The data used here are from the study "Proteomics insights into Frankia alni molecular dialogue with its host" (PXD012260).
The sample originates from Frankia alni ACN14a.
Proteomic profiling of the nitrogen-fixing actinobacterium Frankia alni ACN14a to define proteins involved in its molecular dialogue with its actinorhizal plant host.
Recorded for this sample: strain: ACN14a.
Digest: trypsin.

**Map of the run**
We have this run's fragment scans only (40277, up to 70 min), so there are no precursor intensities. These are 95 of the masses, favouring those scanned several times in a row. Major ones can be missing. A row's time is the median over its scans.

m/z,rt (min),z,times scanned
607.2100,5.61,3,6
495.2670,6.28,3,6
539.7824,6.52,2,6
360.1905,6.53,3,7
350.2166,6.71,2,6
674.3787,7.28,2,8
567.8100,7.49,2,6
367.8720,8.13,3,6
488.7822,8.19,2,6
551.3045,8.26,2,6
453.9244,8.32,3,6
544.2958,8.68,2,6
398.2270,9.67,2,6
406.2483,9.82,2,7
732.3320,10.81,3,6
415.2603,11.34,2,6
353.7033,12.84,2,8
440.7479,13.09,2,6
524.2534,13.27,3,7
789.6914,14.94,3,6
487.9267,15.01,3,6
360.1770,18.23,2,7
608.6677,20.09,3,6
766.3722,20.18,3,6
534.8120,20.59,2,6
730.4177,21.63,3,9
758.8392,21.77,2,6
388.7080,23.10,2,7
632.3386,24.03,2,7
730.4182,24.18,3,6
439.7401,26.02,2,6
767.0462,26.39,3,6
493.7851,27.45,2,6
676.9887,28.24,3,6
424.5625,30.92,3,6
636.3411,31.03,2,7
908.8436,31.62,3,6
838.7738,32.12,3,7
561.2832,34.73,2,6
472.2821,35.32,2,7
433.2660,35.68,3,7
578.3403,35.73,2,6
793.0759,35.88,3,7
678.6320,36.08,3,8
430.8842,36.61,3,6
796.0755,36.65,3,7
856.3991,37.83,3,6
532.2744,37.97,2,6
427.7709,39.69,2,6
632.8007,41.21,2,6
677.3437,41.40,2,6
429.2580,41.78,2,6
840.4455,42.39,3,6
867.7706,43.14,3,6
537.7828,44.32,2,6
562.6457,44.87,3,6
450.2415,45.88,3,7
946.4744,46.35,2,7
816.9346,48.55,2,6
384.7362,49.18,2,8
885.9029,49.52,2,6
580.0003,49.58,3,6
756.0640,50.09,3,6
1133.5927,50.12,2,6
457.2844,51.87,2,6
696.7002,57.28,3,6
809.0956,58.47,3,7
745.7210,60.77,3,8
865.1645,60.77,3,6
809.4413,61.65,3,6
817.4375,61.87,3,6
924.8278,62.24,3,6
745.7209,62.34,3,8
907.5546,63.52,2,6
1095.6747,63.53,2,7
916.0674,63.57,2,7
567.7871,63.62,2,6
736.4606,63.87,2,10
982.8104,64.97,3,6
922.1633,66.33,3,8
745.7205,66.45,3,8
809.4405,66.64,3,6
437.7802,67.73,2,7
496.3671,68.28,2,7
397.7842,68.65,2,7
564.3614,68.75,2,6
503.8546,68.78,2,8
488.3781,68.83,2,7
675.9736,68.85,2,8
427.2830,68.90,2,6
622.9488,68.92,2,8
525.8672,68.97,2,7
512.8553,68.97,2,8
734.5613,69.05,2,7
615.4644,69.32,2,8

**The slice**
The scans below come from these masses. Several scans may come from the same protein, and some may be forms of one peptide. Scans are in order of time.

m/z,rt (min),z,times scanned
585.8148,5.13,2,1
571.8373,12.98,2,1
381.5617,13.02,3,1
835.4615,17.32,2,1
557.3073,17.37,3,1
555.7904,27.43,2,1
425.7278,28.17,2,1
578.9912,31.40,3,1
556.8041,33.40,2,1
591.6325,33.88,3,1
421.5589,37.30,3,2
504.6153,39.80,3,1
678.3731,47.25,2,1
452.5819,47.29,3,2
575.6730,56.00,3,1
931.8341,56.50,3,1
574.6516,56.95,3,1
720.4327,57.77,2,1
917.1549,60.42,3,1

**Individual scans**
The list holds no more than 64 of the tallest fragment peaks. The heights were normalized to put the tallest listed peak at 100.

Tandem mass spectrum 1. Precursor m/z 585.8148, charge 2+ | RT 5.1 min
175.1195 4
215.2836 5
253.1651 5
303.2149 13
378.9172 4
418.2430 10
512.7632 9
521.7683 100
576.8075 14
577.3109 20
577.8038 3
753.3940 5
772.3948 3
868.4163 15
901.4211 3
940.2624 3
Best hit: LREGPAEDRK, confident, 99%
Protein: Two-component system response regulator (FRAAL3783, Q0RJ86)
Fragment assignments: 303.2149 -> y2 +RK, 418.2430 -> y3 +D, 772.3948 -> y7, 753.3940 -> b7, 868.4163 -> b8 +D, 512.7632 -> b9^2+ +R, 253.1651 -> b2-NH3, 576.8075 -> parent-H2O^2+, 577.3109 -> parent-NH3^2+

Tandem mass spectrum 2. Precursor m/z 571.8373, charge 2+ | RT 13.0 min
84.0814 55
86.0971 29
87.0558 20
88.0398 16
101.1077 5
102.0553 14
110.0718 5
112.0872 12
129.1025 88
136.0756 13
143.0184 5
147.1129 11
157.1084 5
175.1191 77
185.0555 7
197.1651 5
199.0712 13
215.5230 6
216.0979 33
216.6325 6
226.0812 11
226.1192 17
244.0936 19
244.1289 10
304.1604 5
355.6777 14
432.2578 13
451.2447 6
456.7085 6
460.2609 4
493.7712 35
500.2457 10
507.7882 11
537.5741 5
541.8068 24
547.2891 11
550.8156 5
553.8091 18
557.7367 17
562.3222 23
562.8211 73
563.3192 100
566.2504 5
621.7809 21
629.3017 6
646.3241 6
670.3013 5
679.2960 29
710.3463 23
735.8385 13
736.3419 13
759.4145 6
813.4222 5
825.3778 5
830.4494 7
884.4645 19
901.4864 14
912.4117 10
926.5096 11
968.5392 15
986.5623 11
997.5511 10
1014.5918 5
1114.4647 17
Best hit: KLAALGERER, confident, 99%
Protein: Two-component system response regulator (FRAAL3783, Q0RJ86)
Fragment assignments: 175.1191 -> y1 +R, 304.1604 -> y2 +E, 460.2609 -> y3 +R, 646.3241 -> y5 +GE, 759.4145 -> y6 +L, 830.4494 -> y7 +A, 901.4864 -> y8 +A, 451.2447 -> y8^2+, 507.7882 -> y9^2+ +L, 968.5392 -> b9, 157.1084 -> y1-H2O, 629.3017 -> y5-NH3, 813.4222 -> y7-NH3, 884.4645 -> y8-NH3, 997.5511 -> y9-NH3, 101.1077 -> a1, 562.8211 -> parent-H2O^2+, 563.3192 -> parent-NH3^2+, 84.0814 -> immonium K-NH3, 86.0971 -> immonium L/I, 102.0553 -> immonium E, 112.0872 -> immonium R-NH3
Likely also present: NEIDKSDSDYDREK/3 at m/z 571.92, with 147.1129 -> y1, 244.0936 -> b2, 432.2578 -> y3, 710.3463 -> y5, 825.3778 -> y6, 1114.4647 -> y9

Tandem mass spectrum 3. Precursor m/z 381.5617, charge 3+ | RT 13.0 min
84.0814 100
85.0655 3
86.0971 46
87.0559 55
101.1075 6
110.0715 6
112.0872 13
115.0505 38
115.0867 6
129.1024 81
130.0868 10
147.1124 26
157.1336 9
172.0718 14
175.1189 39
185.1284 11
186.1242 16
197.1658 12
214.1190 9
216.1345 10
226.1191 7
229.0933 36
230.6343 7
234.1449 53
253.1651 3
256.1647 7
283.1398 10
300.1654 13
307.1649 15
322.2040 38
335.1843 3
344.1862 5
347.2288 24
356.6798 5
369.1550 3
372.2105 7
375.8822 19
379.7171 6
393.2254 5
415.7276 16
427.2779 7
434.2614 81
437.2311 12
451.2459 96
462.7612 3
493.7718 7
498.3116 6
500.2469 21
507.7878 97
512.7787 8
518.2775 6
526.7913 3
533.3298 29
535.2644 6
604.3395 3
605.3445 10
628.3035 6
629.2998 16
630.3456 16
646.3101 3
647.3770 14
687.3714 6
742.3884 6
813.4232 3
The same neutral mass as scan 2, at another charge and at about the same time. Shared peaks include that scan's y1, y8^2+ and y9^2+.
Best hit: KLAALGERER, fairly confident, 90%
Protein: Two-component system response regulator (FRAAL3783, Q0RJ86)
Fragment assignments: 175.1189 -> y1 +R, 230.6343 -> y3^2+ +RE, 415.7276 -> y7^2+, 451.2459 -> y8^2+ +A, 507.7878 -> y9^2+ +L, 629.2998 -> y5-NH3, 742.3884 -> y6-NH3, 813.4232 -> y7-NH3, 101.1075 -> a1, 375.8822 -> parent-NH3^3+, 256.1647 -> LAA internal, 84.0814 -> immonium K-NH3, 86.0971 -> immonium L/I, 112.0872 -> immonium R-NH3
Likely also present: GGNVSLSK/2 at m/z 381.21, with 115.0505 -> b2, 147.1124 -> y1, 229.0933 -> b3, 234.1449 -> y2, 347.2288 -> y3, 434.2614 -> y4, 533.3298 -> y5

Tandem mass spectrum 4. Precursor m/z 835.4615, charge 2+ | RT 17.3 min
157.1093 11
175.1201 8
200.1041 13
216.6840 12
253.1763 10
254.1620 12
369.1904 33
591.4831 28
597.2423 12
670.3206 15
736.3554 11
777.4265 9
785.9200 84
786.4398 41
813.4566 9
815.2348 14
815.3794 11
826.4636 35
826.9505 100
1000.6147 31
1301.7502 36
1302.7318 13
Best hit: RPDATEPHAPKPVRV, tentative, 60%
Protein: Gcp-like domain-containing protein (FRAAL1128, Q0RRM5), if the peptide is right
Fragment assignments: 1000.6147 -> y9, 1301.7502 -> y12 +ATE, 254.1620 -> b2 +RP, 369.1904 -> b3 +D, 670.3206 -> b6 +ATE, 826.4636 -> parent-H2O^2+, 826.9505 -> parent-NH3^2+

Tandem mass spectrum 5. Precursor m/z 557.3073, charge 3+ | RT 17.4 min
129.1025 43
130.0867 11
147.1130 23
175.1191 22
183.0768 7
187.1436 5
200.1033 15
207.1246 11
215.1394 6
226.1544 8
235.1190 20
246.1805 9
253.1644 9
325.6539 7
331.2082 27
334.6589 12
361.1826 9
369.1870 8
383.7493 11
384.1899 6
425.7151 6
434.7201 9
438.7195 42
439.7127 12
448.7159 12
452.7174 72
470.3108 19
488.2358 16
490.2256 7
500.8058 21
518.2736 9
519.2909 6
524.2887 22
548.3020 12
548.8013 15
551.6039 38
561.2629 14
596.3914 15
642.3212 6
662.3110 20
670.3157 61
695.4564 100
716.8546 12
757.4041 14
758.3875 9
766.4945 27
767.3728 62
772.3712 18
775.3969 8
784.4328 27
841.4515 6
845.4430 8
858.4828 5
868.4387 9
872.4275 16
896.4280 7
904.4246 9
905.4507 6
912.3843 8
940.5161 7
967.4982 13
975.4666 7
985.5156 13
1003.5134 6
Best hit: RPDATEPHAPKPVRV, confident, 99%
Protein: Gcp-like domain-containing protein (FRAAL1128, Q0RRM5)
Fragment assignments: 470.3108 -> y4, 695.4564 -> y6 +PK, 766.4945 -> y7 +A, 383.7493 -> y7^2+, 500.8058 -> y9^2+ +PH, 757.4041 -> y14^2+, 369.1870 -> b3 +RPD, 670.3157 -> b6 +ATE, 767.3728 -> b7 +P, 384.1899 -> b7^2+, 904.4246 -> b8 +H, 452.7174 -> b8^2+, 975.4666 -> b9 +A, 488.2358 -> b9^2+, 642.3212 -> a6
Likely also present: HTGRTDVELTAEGER/3 at m/z 557.61, with 175.1191 -> y1, 361.1826 -> y3, 490.2256 -> y4, 561.2629 -> y5, 662.3110 -> y6, 775.3969 -> y7, 896.4280 -> b8

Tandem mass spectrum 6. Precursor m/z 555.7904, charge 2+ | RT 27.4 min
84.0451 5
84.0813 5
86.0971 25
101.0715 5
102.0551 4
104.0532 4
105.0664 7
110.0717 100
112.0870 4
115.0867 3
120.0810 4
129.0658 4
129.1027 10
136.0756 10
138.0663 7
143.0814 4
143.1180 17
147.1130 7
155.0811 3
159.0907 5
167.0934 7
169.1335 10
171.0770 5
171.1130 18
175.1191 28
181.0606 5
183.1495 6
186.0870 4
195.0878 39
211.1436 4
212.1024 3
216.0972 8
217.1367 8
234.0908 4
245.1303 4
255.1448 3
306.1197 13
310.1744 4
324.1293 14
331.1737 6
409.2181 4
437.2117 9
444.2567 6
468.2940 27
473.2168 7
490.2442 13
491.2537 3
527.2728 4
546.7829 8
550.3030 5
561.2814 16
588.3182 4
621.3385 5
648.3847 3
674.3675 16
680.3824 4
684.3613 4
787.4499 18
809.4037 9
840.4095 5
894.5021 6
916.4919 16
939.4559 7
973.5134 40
Best hit: HGELLAPSMR, confident, 99%
Protein: Gcp-like domain-containing protein (FRAAL1128, Q0RRM5)
Fragment assignments: 175.1191 -> y1 +R, 490.2442 -> y4 +PSM, 561.2814 -> y5 +A, 674.3675 -> y6 +L, 787.4499 -> y7 +L, 916.4919 -> y8 +E, 973.5134 -> y9 +G, 195.0878 -> b2 +HG, 324.1293 -> b3 +E, 437.2117 -> b4 +L, 550.3030 -> b5 +L, 621.3385 -> b6 +A, 473.2168 -> y4-NH3, 306.1197 -> b3-H2O, 167.0934 -> a2, 409.2181 -> a4, 546.7829 -> parent-H2O^2+, 84.0451 -> immonium E-H2O, 86.0971 -> immonium L/I, 102.0551 -> immonium E, 104.0532 -> immonium M, 110.0717 -> immonium H, 112.0870 -> immonium R-NH3

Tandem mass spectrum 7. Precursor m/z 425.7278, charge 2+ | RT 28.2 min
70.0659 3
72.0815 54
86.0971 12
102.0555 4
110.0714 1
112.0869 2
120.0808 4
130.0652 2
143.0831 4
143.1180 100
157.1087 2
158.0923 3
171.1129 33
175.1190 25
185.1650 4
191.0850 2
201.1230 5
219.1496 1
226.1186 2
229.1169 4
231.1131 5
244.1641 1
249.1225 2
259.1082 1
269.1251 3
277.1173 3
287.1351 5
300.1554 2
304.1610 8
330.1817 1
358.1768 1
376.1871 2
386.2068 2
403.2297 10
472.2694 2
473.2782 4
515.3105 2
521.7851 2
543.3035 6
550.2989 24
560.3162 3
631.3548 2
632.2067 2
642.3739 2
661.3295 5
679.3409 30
Best hit: unidentified

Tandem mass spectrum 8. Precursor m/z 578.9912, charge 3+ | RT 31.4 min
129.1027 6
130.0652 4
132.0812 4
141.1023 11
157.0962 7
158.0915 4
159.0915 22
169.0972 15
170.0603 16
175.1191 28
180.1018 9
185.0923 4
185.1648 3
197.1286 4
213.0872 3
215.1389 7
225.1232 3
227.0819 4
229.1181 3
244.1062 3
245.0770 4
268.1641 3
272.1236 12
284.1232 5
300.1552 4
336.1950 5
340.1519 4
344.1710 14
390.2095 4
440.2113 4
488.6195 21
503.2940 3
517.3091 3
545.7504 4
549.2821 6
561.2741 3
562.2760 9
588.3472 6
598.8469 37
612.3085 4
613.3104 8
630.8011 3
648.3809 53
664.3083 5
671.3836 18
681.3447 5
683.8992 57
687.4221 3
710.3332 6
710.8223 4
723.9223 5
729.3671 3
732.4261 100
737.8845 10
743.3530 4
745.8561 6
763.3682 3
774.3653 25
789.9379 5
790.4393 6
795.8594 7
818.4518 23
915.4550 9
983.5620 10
Best hit: VGDPAVGRPAQVAQTLR, confident, 99%
Protein: Gcp-like domain-containing protein (FRAAL1128, Q0RRM5)
Fragment assignments: 175.1191 -> y1 +R, 517.3091 -> y4 +QTL, 588.3472 -> y5 +A, 983.5620 -> y9, 598.8469 -> y11^2+ +GR, 648.3809 -> y12^2+ +V, 683.8992 -> y13^2+ +A, 732.4261 -> y14^2+ +P, 488.6195 -> y14^3+, 789.9379 -> y15^2+ +D, 818.4518 -> y16^2+ +G, 157.0962 -> b2 +VG, 272.1236 -> b3 +D, 440.2113 -> b5 +PA, 158.0915 -> y1-NH3, 129.1027 -> a2, 141.1023 -> PA-CO internal, 169.0972 -> PA internal, 185.0923 -> DP-CO internal, 197.1286 -> TL-H2O internal, 213.0872 -> DP internal, 215.1389 -> TL internal, 268.1641 -> PAV internal, 284.1232 -> DPA internal, 790.4393 -> y15^2+ M+1
Likely also present: EIDEPALSAGR/2 at m/z 579.29, with 390.2095 -> y4, 503.2940 -> y5, 671.3836 -> y7, 915.4550 -> y9

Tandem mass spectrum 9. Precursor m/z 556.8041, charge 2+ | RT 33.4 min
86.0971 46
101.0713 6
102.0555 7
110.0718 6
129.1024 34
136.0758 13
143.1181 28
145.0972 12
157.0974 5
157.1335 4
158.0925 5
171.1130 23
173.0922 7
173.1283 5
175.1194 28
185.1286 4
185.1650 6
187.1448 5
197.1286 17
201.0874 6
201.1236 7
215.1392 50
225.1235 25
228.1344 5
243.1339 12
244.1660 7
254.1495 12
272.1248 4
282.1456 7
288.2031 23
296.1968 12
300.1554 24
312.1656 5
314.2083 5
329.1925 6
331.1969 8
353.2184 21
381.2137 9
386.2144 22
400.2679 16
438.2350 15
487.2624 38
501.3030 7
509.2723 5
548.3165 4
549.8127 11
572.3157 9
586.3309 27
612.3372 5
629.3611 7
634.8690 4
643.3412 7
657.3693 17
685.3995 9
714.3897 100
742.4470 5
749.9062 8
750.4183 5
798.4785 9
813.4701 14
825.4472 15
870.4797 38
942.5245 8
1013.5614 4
Best hit: ELGVGAVTGPGR, confident, 99%
Protein: Gcp-like domain-containing protein (FRAAL1128, Q0RRM5)
Fragment assignments: 175.1194 -> y1 +R, 329.1925 -> y3 +PG, 386.2144 -> y4 +G, 487.2624 -> y5 +T, 586.3309 -> y6 +V, 657.3693 -> y7 +A, 714.3897 -> y8 +G, 870.4797 -> y10 +GV, 243.1339 -> b2 +EL, 300.1554 -> b3 +G, 158.0925 -> y1-NH3, 312.1656 -> y3-NH3, 225.1235 -> b2-H2O, 282.1456 -> b3-H2O, 381.2137 -> b4-H2O, 438.2350 -> b5-H2O, 509.2723 -> b6-H2O, 102.0555 -> a1, 215.1392 -> a2, 129.1024 -> GV-CO internal, 157.0974 -> GV internal, 173.1283 -> VT-CO internal, 201.1236 -> VT internal, 228.1344 -> VGA internal, 86.0971 -> immonium L/I
Likely also present: VAEAIQGLSPK/2 at m/z 556.82, with 171.1130 -> b2, 244.1660 -> y2, 331.1969 -> y3, 501.3030 -> y5, 612.3372 -> b6, 629.3611 -> y6, 742.4470 -> y7, 942.5245 -> y9, 1013.5614 -> y10

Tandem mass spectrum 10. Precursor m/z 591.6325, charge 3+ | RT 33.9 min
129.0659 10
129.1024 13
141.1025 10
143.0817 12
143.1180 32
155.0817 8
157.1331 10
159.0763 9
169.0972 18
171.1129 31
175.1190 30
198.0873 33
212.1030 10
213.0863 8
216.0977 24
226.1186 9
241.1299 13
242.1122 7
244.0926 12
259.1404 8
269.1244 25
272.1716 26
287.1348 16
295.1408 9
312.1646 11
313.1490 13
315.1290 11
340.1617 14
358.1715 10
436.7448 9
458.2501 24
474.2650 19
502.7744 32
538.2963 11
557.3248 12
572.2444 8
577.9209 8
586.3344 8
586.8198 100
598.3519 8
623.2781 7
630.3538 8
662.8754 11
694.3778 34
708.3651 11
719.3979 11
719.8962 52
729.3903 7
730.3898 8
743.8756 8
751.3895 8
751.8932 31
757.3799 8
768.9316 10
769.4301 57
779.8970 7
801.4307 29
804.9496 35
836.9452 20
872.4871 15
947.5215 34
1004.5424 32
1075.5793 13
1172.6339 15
Best hit: AGSAAAGDPAGPGVHVWPR, confident, 99%
Protein: Gcp-like domain-containing protein (FRAAL1128, Q0RRM5)
Fragment assignments: 175.1190 -> y1 +R, 272.1716 -> y2 +P, 458.2501 -> y3 +W, 557.3248 -> y4 +V, 694.3778 -> y5 +H, 947.5215 -> y8 +PGV, 474.2650 -> y8^2+, 1004.5424 -> y9 +G, 502.7744 -> y9^2+, 1075.5793 -> y10 +A, 538.2963 -> y10^2+, 1172.6339 -> y11 +P, 586.8198 -> y11^2+, 708.3651 -> y14^2+ +AGD, 743.8756 -> y15^2+ +A, 129.0659 -> b2 +AG, 216.0977 -> b3 +S, 287.1348 -> b4 +A, 358.1715 -> b5 +A, 198.0873 -> b3-H2O, 269.1244 -> b4-H2O, 340.1617 -> b5-H2O, 259.1404 -> a4, 141.1025 -> PA-CO internal, 143.0817 -> AA internal, 155.0817 -> GP internal, 159.0763 -> SA internal, 169.0972 -> PA internal, 212.1030 -> GPG internal, 213.0863 -> DP internal, 226.1186 -> PAG internal, 244.0926 -> AGD internal, 315.1290 -> AAGD internal

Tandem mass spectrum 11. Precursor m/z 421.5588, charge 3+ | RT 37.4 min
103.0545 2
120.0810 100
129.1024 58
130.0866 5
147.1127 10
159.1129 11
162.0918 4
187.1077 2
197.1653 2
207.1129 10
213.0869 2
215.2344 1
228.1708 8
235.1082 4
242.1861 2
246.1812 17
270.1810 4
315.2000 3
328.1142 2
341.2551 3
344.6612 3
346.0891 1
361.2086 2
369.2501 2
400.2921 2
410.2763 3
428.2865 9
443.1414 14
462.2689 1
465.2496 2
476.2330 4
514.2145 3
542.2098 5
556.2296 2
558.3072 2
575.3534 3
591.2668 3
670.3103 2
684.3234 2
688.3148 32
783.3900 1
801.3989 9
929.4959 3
Best hit: FSVKIPDDDVK, confident, 99%
Protein: Acyl carrier protein (acpP, Q0RE12)
Fragment assignments: 147.1127 -> y1 +K, 246.1812 -> y2 +V, 361.2086 -> y3 +D, 476.2330 -> y4 +D, 591.2668 -> y5 +D, 688.3148 -> y6 +P, 344.6612 -> y6^2+, 801.3989 -> y7 +I, 929.4959 -> y8 +K, 465.2496 -> y8^2+, 558.3072 -> y10^2+ +SV, 235.1082 -> b2 +FS, 462.2689 -> b4 +VK, 575.3534 -> b5 +I, 129.1024 -> y1-H2O, 130.0866 -> y1-NH3, 228.1708 -> y2-H2O, 670.3103 -> y6-H2O, 783.3900 -> y7-H2O, 207.1129 -> a2, 159.1129 -> SV-CO internal, 187.1077 -> SV internal, 213.0869 -> PD internal, 242.1861 -> KI internal, 315.2000 -> SVK internal, 328.1142 -> PDD internal, 341.2551 -> VKI internal, 346.0891 -> DDD internal, 428.2865 -> SVKI internal, 443.1414 -> PDDD internal, 542.2098 -> PDDDV internal, 120.0810 -> immonium F

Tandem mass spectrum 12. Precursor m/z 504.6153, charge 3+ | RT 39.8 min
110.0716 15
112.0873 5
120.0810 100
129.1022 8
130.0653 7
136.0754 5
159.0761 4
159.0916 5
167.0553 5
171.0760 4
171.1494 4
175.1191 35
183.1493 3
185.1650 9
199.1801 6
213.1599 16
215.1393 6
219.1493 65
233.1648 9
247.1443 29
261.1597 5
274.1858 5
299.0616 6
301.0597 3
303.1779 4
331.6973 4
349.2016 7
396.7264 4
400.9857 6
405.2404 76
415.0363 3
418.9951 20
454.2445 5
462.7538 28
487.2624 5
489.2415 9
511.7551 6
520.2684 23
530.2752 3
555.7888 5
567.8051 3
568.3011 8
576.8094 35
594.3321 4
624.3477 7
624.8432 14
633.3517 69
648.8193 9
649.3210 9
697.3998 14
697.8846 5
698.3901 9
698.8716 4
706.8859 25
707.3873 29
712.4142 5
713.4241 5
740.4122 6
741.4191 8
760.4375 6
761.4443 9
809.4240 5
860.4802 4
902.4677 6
Best hit: VFLLDDHEIVRR, confident, 99%
Protein: Two-component system response regulator (FRAAL3783, Q0RJ86)
Fragment assignments: 175.1191 -> y1 +R, 405.2404 -> y6^2+, 462.7538 -> y7^2+ +D, 520.2684 -> y8^2+ +D, 576.8094 -> y9^2+ +L, 633.3517 -> y10^2+ +L, 706.8859 -> y11^2+ +F, 247.1443 -> b2 +VF, 396.7264 -> y6-NH3^2+, 454.2445 -> y7-NH3^2+, 511.7551 -> y8-NH3^2+, 567.8051 -> y9-H2O^2+, 568.3011 -> y9-NH3^2+, 624.3477 -> y10-H2O^2+, 624.8432 -> y10-NH3^2+, 697.8846 -> y11-H2O^2+, 219.1493 -> a2, 185.1650 -> IV-CO internal, 213.1599 -> IV internal, 233.1648 -> FL-CO internal, 261.1597 -> FL internal, 110.0716 -> immonium H, 112.0873 -> immonium R-NH3, 120.0810 -> immonium F, 707.3873 -> y11^2+ M+1

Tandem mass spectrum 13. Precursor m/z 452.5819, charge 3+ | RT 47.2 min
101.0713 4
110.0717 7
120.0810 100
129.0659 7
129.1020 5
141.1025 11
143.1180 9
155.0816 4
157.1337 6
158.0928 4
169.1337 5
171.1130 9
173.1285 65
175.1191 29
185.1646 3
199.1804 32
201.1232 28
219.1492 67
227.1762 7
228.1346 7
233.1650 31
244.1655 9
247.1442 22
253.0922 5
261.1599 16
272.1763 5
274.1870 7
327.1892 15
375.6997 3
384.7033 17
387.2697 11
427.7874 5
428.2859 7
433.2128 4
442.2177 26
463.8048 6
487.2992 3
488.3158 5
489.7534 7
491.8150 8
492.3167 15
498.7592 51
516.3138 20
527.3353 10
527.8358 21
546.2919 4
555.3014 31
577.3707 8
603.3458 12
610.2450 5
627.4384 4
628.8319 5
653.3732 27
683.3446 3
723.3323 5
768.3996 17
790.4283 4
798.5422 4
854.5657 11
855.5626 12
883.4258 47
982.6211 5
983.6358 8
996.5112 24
Relative to scan 12, this peptide measures about 156.10 Da lighter. Recurring here: that scan's b2 and y1. Shifted by that mass, divided by the ion's charge: scan 12's y6^2+ to 327.1892 (y5^2+ here), y7^2+ to 384.7033 (y6^2+ here), y8^2+ to 442.2177 (y7^2+ here), y9^2+ to 498.7592 (y8^2+ here), y10^2+ to 555.3014 (y9^2+ here).
Best hit: VFLLDDHEIVR, confident, 99%
Protein: Two-component system response regulator (FRAAL3783, Q0RJ86)
Fragment assignments: 175.1191 -> y1 +R, 274.1870 -> y2 +V, 387.2697 -> y3 +I, 516.3138 -> y4 +E, 653.3732 -> y5 +H, 327.1892 -> y5^2+, 768.3996 -> y6 +D, 384.7033 -> y6^2+, 883.4258 -> y7 +D, 442.2177 -> y7^2+, 996.5112 -> y8 +L, 498.7592 -> y8^2+, 555.3014 -> y9^2+ +L, 628.8319 -> y10^2+ +F, 247.1442 -> b2 +VF, 158.0928 -> y1-NH3, 375.6997 -> y6-H2O^2+, 433.2128 -> y7-H2O^2+, 489.7534 -> y8-H2O^2+, 546.2919 -> y9-H2O^2+, 219.1492 -> a2, 199.1804 -> LL-CO internal, 227.1762 -> LL internal, 233.1650 -> FL-CO internal, 253.0922 -> DH internal, 261.1599 -> FL internal, 110.0717 -> immonium H, 120.0810 -> immonium F

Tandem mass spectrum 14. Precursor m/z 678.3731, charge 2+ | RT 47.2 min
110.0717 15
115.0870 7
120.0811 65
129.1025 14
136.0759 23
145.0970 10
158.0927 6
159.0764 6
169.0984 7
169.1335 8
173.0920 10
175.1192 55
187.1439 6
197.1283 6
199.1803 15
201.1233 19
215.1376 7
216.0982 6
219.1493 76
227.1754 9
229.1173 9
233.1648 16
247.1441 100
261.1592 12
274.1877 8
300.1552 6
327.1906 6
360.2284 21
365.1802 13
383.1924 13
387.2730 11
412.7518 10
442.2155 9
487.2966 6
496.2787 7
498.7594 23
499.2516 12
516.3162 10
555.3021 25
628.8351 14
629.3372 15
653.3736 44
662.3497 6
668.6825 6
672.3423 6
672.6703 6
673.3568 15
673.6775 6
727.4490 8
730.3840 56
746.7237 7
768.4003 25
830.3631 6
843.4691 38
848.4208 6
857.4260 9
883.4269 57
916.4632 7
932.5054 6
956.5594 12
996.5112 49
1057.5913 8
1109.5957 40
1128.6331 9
Same neutral mass as scan 13, in a different charge state and at about the same time. Shared peaks include that scan's y5^2+, y6, y7, y7^2+, y8, y8^2+, y9^2+ and y10^2+.
Best hit: VFLLDDHEIVR, fairly confident, 90%
Protein: Two-component system response regulator (FRAAL3783, Q0RJ86)
Fragment assignments: 175.1192 -> y1 +R, 274.1877 -> y2 +V, 387.2730 -> y3 +I, 516.3162 -> y4 +E, 653.3736 -> y5 +H, 327.1906 -> y5^2+, 768.4003 -> y6 +D, 883.4269 -> y7 +D, 442.2155 -> y7^2+, 996.5112 -> y8 +L, 498.7594 -> y8^2+, 1109.5957 -> y9 +L, 555.3021 -> y9^2+, 628.8351 -> y10^2+ +F, 247.1441 -> b2 +VF, 360.2284 -> b3 +L, 158.0927 -> y1-NH3, 219.1493 -> a2, 199.1803 -> LL-CO internal, 201.1233 -> LD-CO internal, 227.1754 -> LL internal, 229.1173 -> LD internal, 233.1648 -> FL-CO internal, 261.1592 -> FL internal, 110.0717 -> immonium H, 120.0811 -> immonium F, 629.3372 -> y10^2+ M+1

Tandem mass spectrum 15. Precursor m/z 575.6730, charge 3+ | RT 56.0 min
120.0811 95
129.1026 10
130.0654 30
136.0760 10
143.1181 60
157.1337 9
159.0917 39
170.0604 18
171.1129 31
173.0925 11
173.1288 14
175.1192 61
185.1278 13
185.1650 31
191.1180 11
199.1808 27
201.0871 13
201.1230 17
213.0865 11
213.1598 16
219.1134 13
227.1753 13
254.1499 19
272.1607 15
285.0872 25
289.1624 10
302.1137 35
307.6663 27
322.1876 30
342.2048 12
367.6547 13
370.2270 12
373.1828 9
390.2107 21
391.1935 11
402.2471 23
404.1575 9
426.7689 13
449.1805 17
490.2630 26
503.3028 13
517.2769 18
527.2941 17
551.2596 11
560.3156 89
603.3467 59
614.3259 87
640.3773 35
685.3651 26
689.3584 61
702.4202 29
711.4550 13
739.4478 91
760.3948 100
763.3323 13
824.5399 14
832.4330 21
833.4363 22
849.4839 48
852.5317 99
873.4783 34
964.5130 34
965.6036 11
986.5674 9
Best hit: ERQILVLIAEGLTNR, confident, 99%
Protein: Two-component system response regulator (FRAAL3783, Q0RJ86)
Fragment assignments: 175.1192 -> y1 +R, 289.1624 -> y2 +N, 390.2107 -> y3 +T, 560.3156 -> y5 +GL, 689.3584 -> y6 +E, 760.3948 -> y7 +A, 873.4783 -> y8 +I, 986.5674 -> y9 +L, 527.2941 -> b4, 640.3773 -> b5 +L, 739.4478 -> b6 +V, 370.2270 -> b6^2+, 852.5317 -> b7 +L, 426.7689 -> b7^2+, 373.1828 -> y3-NH3, 603.3467 -> b11-NH3^2+, 711.4550 -> a6, 824.5399 -> a7, 157.1337 -> IA-CO internal, 173.0925 -> AE-CO internal, 185.1278 -> IA internal, 185.1650 -> LV-CO internal, 199.1808 -> IL-CO internal, 201.0871 -> AE internal, 213.1598 -> LV internal, 227.1753 -> IL internal
Likely also present: GLTVAFATEFAPDNIR/3 at m/z 574.63, with 171.1129 -> b2, 272.1607 -> b3, 402.2471 -> y3, 517.2769 -> y4, 614.3259 -> y5, 685.3651 -> y6, 832.4330 -> y7

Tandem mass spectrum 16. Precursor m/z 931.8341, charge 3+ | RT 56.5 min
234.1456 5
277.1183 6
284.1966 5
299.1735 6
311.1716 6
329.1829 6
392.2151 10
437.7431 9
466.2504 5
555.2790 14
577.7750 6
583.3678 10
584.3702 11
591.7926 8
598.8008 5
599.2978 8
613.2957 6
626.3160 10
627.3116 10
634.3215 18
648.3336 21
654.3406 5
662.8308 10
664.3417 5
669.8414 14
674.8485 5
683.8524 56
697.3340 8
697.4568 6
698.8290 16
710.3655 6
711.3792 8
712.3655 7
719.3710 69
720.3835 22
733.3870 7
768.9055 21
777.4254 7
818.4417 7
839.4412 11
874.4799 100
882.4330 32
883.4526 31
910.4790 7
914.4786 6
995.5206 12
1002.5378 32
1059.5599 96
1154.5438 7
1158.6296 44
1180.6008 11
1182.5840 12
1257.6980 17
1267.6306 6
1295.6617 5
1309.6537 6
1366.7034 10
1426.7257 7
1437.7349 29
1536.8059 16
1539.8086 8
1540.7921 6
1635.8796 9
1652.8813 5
Best hit: AVLDEAGARPSDLAAVVVGAGPGPFTSLR, confident, 99%
Protein: Gcp-like domain-containing protein (FRAAL1128, Q0RRM5)
Fragment assignments: 777.4254 -> y7, 874.4799 -> y8 +P, 437.7431 -> y8^2+, 466.2504 -> y9^2+ +G, 1002.5378 -> y10 +A, 1059.5599 -> y11 +G, 1158.6296 -> y12 +V, 1257.6980 -> y13 +V, 284.1966 -> b3 +AVL, 1182.5840 -> b12, 591.7926 -> b12^2+, 1295.6617 -> b13 +L, 648.3336 -> b13^2+, 1366.7034 -> b14 +A, 683.8524 -> b14^2+, 1437.7349 -> b15 +A, 719.3710 -> b15^2+, 1536.8059 -> b16 +V, 768.9055 -> b16^2+, 1635.8796 -> b17 +V, 818.4417 -> b17^2+, 914.4786 -> y9-NH3, 674.8485 -> b14-H2O^2+, 710.3655 -> b15-H2O^2+, 555.2790 -> PSDLAA internal

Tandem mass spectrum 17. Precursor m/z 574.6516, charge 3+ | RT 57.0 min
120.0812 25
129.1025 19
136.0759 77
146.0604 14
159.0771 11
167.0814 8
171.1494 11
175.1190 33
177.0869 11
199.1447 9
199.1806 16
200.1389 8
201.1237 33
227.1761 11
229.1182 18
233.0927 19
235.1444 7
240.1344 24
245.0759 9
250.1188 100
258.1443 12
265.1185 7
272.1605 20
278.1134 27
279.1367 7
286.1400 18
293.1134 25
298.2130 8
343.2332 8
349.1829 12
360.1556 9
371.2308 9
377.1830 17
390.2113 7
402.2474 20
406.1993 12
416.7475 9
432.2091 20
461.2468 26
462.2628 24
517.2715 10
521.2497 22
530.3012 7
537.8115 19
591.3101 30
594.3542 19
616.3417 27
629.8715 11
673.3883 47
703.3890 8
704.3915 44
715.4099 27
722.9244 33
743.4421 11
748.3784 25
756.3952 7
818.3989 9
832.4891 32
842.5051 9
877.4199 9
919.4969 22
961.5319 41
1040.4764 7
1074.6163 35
Best hit: NYVSAILEKLELSSR, confident, 99%
Protein: Two-component system response regulator (FRAAL3783, Q0RJ86)
Fragment assignments: 175.1190 -> y1 +R, 349.1829 -> y3 +SS, 462.2628 -> y4 +L, 591.3101 -> y5 +E, 704.3915 -> y6 +L, 832.4891 -> y7 +K, 416.7475 -> y7^2+, 961.5319 -> y8 +E, 1074.6163 -> y9 +L, 537.8115 -> y9^2+, 594.3542 -> y10^2+ +I, 629.8715 -> y11^2+ +A, 673.3883 -> y12^2+ +S, 722.9244 -> y13^2+ +V, 278.1134 -> b2 +NY, 377.1830 -> b3 +V, 360.1556 -> b3-NH3, 250.1188 -> a2, 159.0771 -> SA internal, 201.1237 -> LS internal, 240.1344 -> EK-H2O internal, 258.1443 -> EK internal, 272.1605 -> SAI internal, 298.2130 -> AIL internal, 371.2308 -> LEK internal, 136.0759 -> immonium Y
Likely also present: LIVDLMYEGGISQMR/3 at m/z 575.63, with 227.1761 -> b2, 521.2497 -> y4, 748.3784 -> y7, 877.4199 -> y8, 1040.4764 -> y9

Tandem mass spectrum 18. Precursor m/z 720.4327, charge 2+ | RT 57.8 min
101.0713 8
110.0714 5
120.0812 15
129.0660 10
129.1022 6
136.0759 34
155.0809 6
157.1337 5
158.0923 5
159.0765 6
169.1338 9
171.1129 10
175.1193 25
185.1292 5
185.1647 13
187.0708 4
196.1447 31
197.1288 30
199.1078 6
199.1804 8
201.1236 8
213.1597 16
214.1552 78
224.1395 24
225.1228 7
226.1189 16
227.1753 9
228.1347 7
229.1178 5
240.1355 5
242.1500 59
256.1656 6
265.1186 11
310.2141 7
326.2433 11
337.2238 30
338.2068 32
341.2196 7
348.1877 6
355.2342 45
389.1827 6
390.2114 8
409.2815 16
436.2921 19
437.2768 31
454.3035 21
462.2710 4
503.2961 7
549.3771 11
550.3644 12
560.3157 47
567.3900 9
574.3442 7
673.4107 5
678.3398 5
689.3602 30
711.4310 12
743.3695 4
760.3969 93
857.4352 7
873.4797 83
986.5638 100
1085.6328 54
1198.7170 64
Compared with scan 15, the neutral mass is about 285.15 Da lighter. The peaks in common include scan 15's y1, y3, y5, y6, y7, y8 and y9. Shifted by that mass: that scan's b4 to 242.1500 (b2 here), b5 to 355.2342 (b3 here), b6 to 454.3035 (b4 here), b7 to 567.3900 (b5 here).
Best hit: QILVLIAEGLTNR, confident, 99%
Protein: Two-component system response regulator (FRAAL3783, Q0RJ86)
Fragment assignments: 175.1193 -> y1 +R, 390.2114 -> y3 +TN, 503.2961 -> y4 +L, 560.3157 -> y5 +G, 689.3602 -> y6 +E, 760.3969 -> y7 +A, 873.4797 -> y8 +I, 986.5638 -> y9 +L, 1085.6328 -> y10 +V, 1198.7170 -> y11 +L, 242.1500 -> b2 +QI, 355.2342 -> b3 +L, 454.3035 -> b4 +V, 567.3900 -> b5 +L, 158.0923 -> y1-NH3, 743.3695 -> y7-NH3, 224.1395 -> b2-H2O, 225.1228 -> b2-NH3, 337.2238 -> b3-H2O, 338.2068 -> b3-NH3, 436.2921 -> b4-H2O, 437.2768 -> b4-NH3, 549.3771 -> b5-H2O, 550.3644 -> b5-NH3, 101.0713 -> a1, 214.1552 -> a2, 711.4310 -> parent-H2O^2+, 157.1337 -> IA-CO internal, 159.0765 -> EG-CO internal, 171.1129 -> GL internal, 185.1292 -> IA internal, 185.1647 -> LV-CO internal, 187.0708 -> EG internal, 199.1804 -> IL-CO internal, 213.1597 -> LV internal, 227.1753 -> IL internal, 326.2433 -> ILV internal

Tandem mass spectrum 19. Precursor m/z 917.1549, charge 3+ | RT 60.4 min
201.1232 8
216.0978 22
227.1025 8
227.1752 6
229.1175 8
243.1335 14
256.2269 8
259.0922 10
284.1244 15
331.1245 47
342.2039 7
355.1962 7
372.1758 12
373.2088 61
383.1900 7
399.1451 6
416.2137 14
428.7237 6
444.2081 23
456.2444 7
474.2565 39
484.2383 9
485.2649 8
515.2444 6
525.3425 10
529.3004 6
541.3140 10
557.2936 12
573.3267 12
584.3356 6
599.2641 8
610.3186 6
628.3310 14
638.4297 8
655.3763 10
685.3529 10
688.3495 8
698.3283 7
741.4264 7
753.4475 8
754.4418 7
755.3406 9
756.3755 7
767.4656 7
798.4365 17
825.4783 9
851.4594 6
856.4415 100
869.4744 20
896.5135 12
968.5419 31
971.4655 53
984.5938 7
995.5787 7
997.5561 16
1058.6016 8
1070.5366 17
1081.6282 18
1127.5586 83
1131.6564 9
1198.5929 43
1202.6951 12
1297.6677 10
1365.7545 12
Best hit: SQDILAGLAVILEEVAGVDPADVTPEK, confident, 99%
Protein: Acyl carrier protein (acpP, Q0RE12)
Fragment assignments: 373.2088 -> y3 +PEK, 474.2565 -> y4 +T, 573.3267 -> y5 +V, 688.3495 -> y6 +D, 856.4415 -> y8 +PA, 428.7237 -> y8^2+, 971.4655 -> y9 +D, 1070.5366 -> y10 +V, 1127.5586 -> y11 +G, 1198.5929 -> y12 +A, 1297.6677 -> y13 +V, 216.0978 -> b2 +SQ, 331.1245 -> b3 +D, 444.2081 -> b4 +I, 557.2936 -> b5 +L, 628.3310 -> b6 +A, 685.3529 -> b7 +G, 798.4365 -> b8 +L, 869.4744 -> b9 +A, 968.5419 -> b10 +V, 1081.6282 -> b11 +I, 355.1962 -> y3-H2O, 456.2444 -> y4-H2O, 229.1175 -> y4-NH3^2+, 610.3186 -> b6-H2O, 851.4594 -> b9-H2O, 416.2137 -> a4, 529.3004 -> a5, 201.1232 -> VT internal, 227.1025 -> PE internal, 227.1752 -> IL internal, 243.1335 -> LE internal, 259.0922 -> EE internal, 284.1244 -> DPA internal, 342.2039 -> DIL internal, 372.1758 -> LEE internal, 383.1900 -> VDPA internal, 484.2383 -> PADVT internal

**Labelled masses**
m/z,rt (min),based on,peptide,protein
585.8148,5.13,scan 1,LREGPAEDRK,Two-component system response regulator (Q0RJ86)
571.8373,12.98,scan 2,KLAALGERER,Two-component system response regulator (Q0RJ86)
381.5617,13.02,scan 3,KLAALGERER,Two-component system response regulator (Q0RJ86)
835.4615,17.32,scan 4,RPDATEPHAPKPVRV (uncertain),"Gcp-like domain-containing protein (Q0RRM5), if the peptide is right"
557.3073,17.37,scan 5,RPDATEPHAPKPVRV,Gcp-like domain-containing protein (Q0RRM5)
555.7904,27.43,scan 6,HGELLAPSMR,Gcp-like domain-containing protein (Q0RRM5)
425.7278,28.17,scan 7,unassigned,-
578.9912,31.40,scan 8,VGDPAVGRPAQVAQTLR,Gcp-like domain-containing protein (Q0RRM5)
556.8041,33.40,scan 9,ELGVGAVTGPGR,Gcp-like domain-containing protein (Q0RRM5)
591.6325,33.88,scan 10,AGSAAAGDPAGPGVHVWPR,Gcp-like domain-containing protein (Q0RRM5)
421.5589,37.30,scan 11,FSVKIPDDDVK,acpP
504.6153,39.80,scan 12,VFLLDDHEIVRR,Two-component system response regulator (Q0RJ86)
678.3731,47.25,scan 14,VFLLDDHEIVR,Two-component system response regulator (Q0RJ86)
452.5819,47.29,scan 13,VFLLDDHEIVR,Two-component system response regulator (Q0RJ86)
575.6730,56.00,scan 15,ERQILVLIAEGLTNR,Two-component system response regulator (Q0RJ86)
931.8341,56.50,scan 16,AVLDEAGARPSDLAAVVVGAGPGPFTSLR,Gcp-like domain-containing protein (Q0RRM5)
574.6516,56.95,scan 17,NYVSAILEKLELSSR,Two-component system response regulator (Q0RJ86)
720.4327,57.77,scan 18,QILVLIAEGLTNR,Two-component system response regulator (Q0RJ86)
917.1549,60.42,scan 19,SQDILAGLAVILEEVAGVDPADVTPEK,acpP

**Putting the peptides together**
- Scans 1, 2, 3, 12, 13, 14, 15, 17 and 18: 7 peptides of Two-component system response regulator (FRAAL3783, Q0RJ86). These scans cover residues 6-17, 139-170 and 185-199 of its 211 residues.
- Scans 5, 6, 8, 9, 10 and 16: 6 peptides of Gcp-like domain-containing protein (FRAAL1128, Q0RRM5). These scans cover residues 28-46, 57-95, 151-179 and 254-268 of its 268 residues. Scan 4 may belong here too.
- Scans 11 and 19: 2 peptides of Acyl carrier protein (acpP, Q0RE12). These scans cover residues 2-28 and 52-62 of its 81 residues.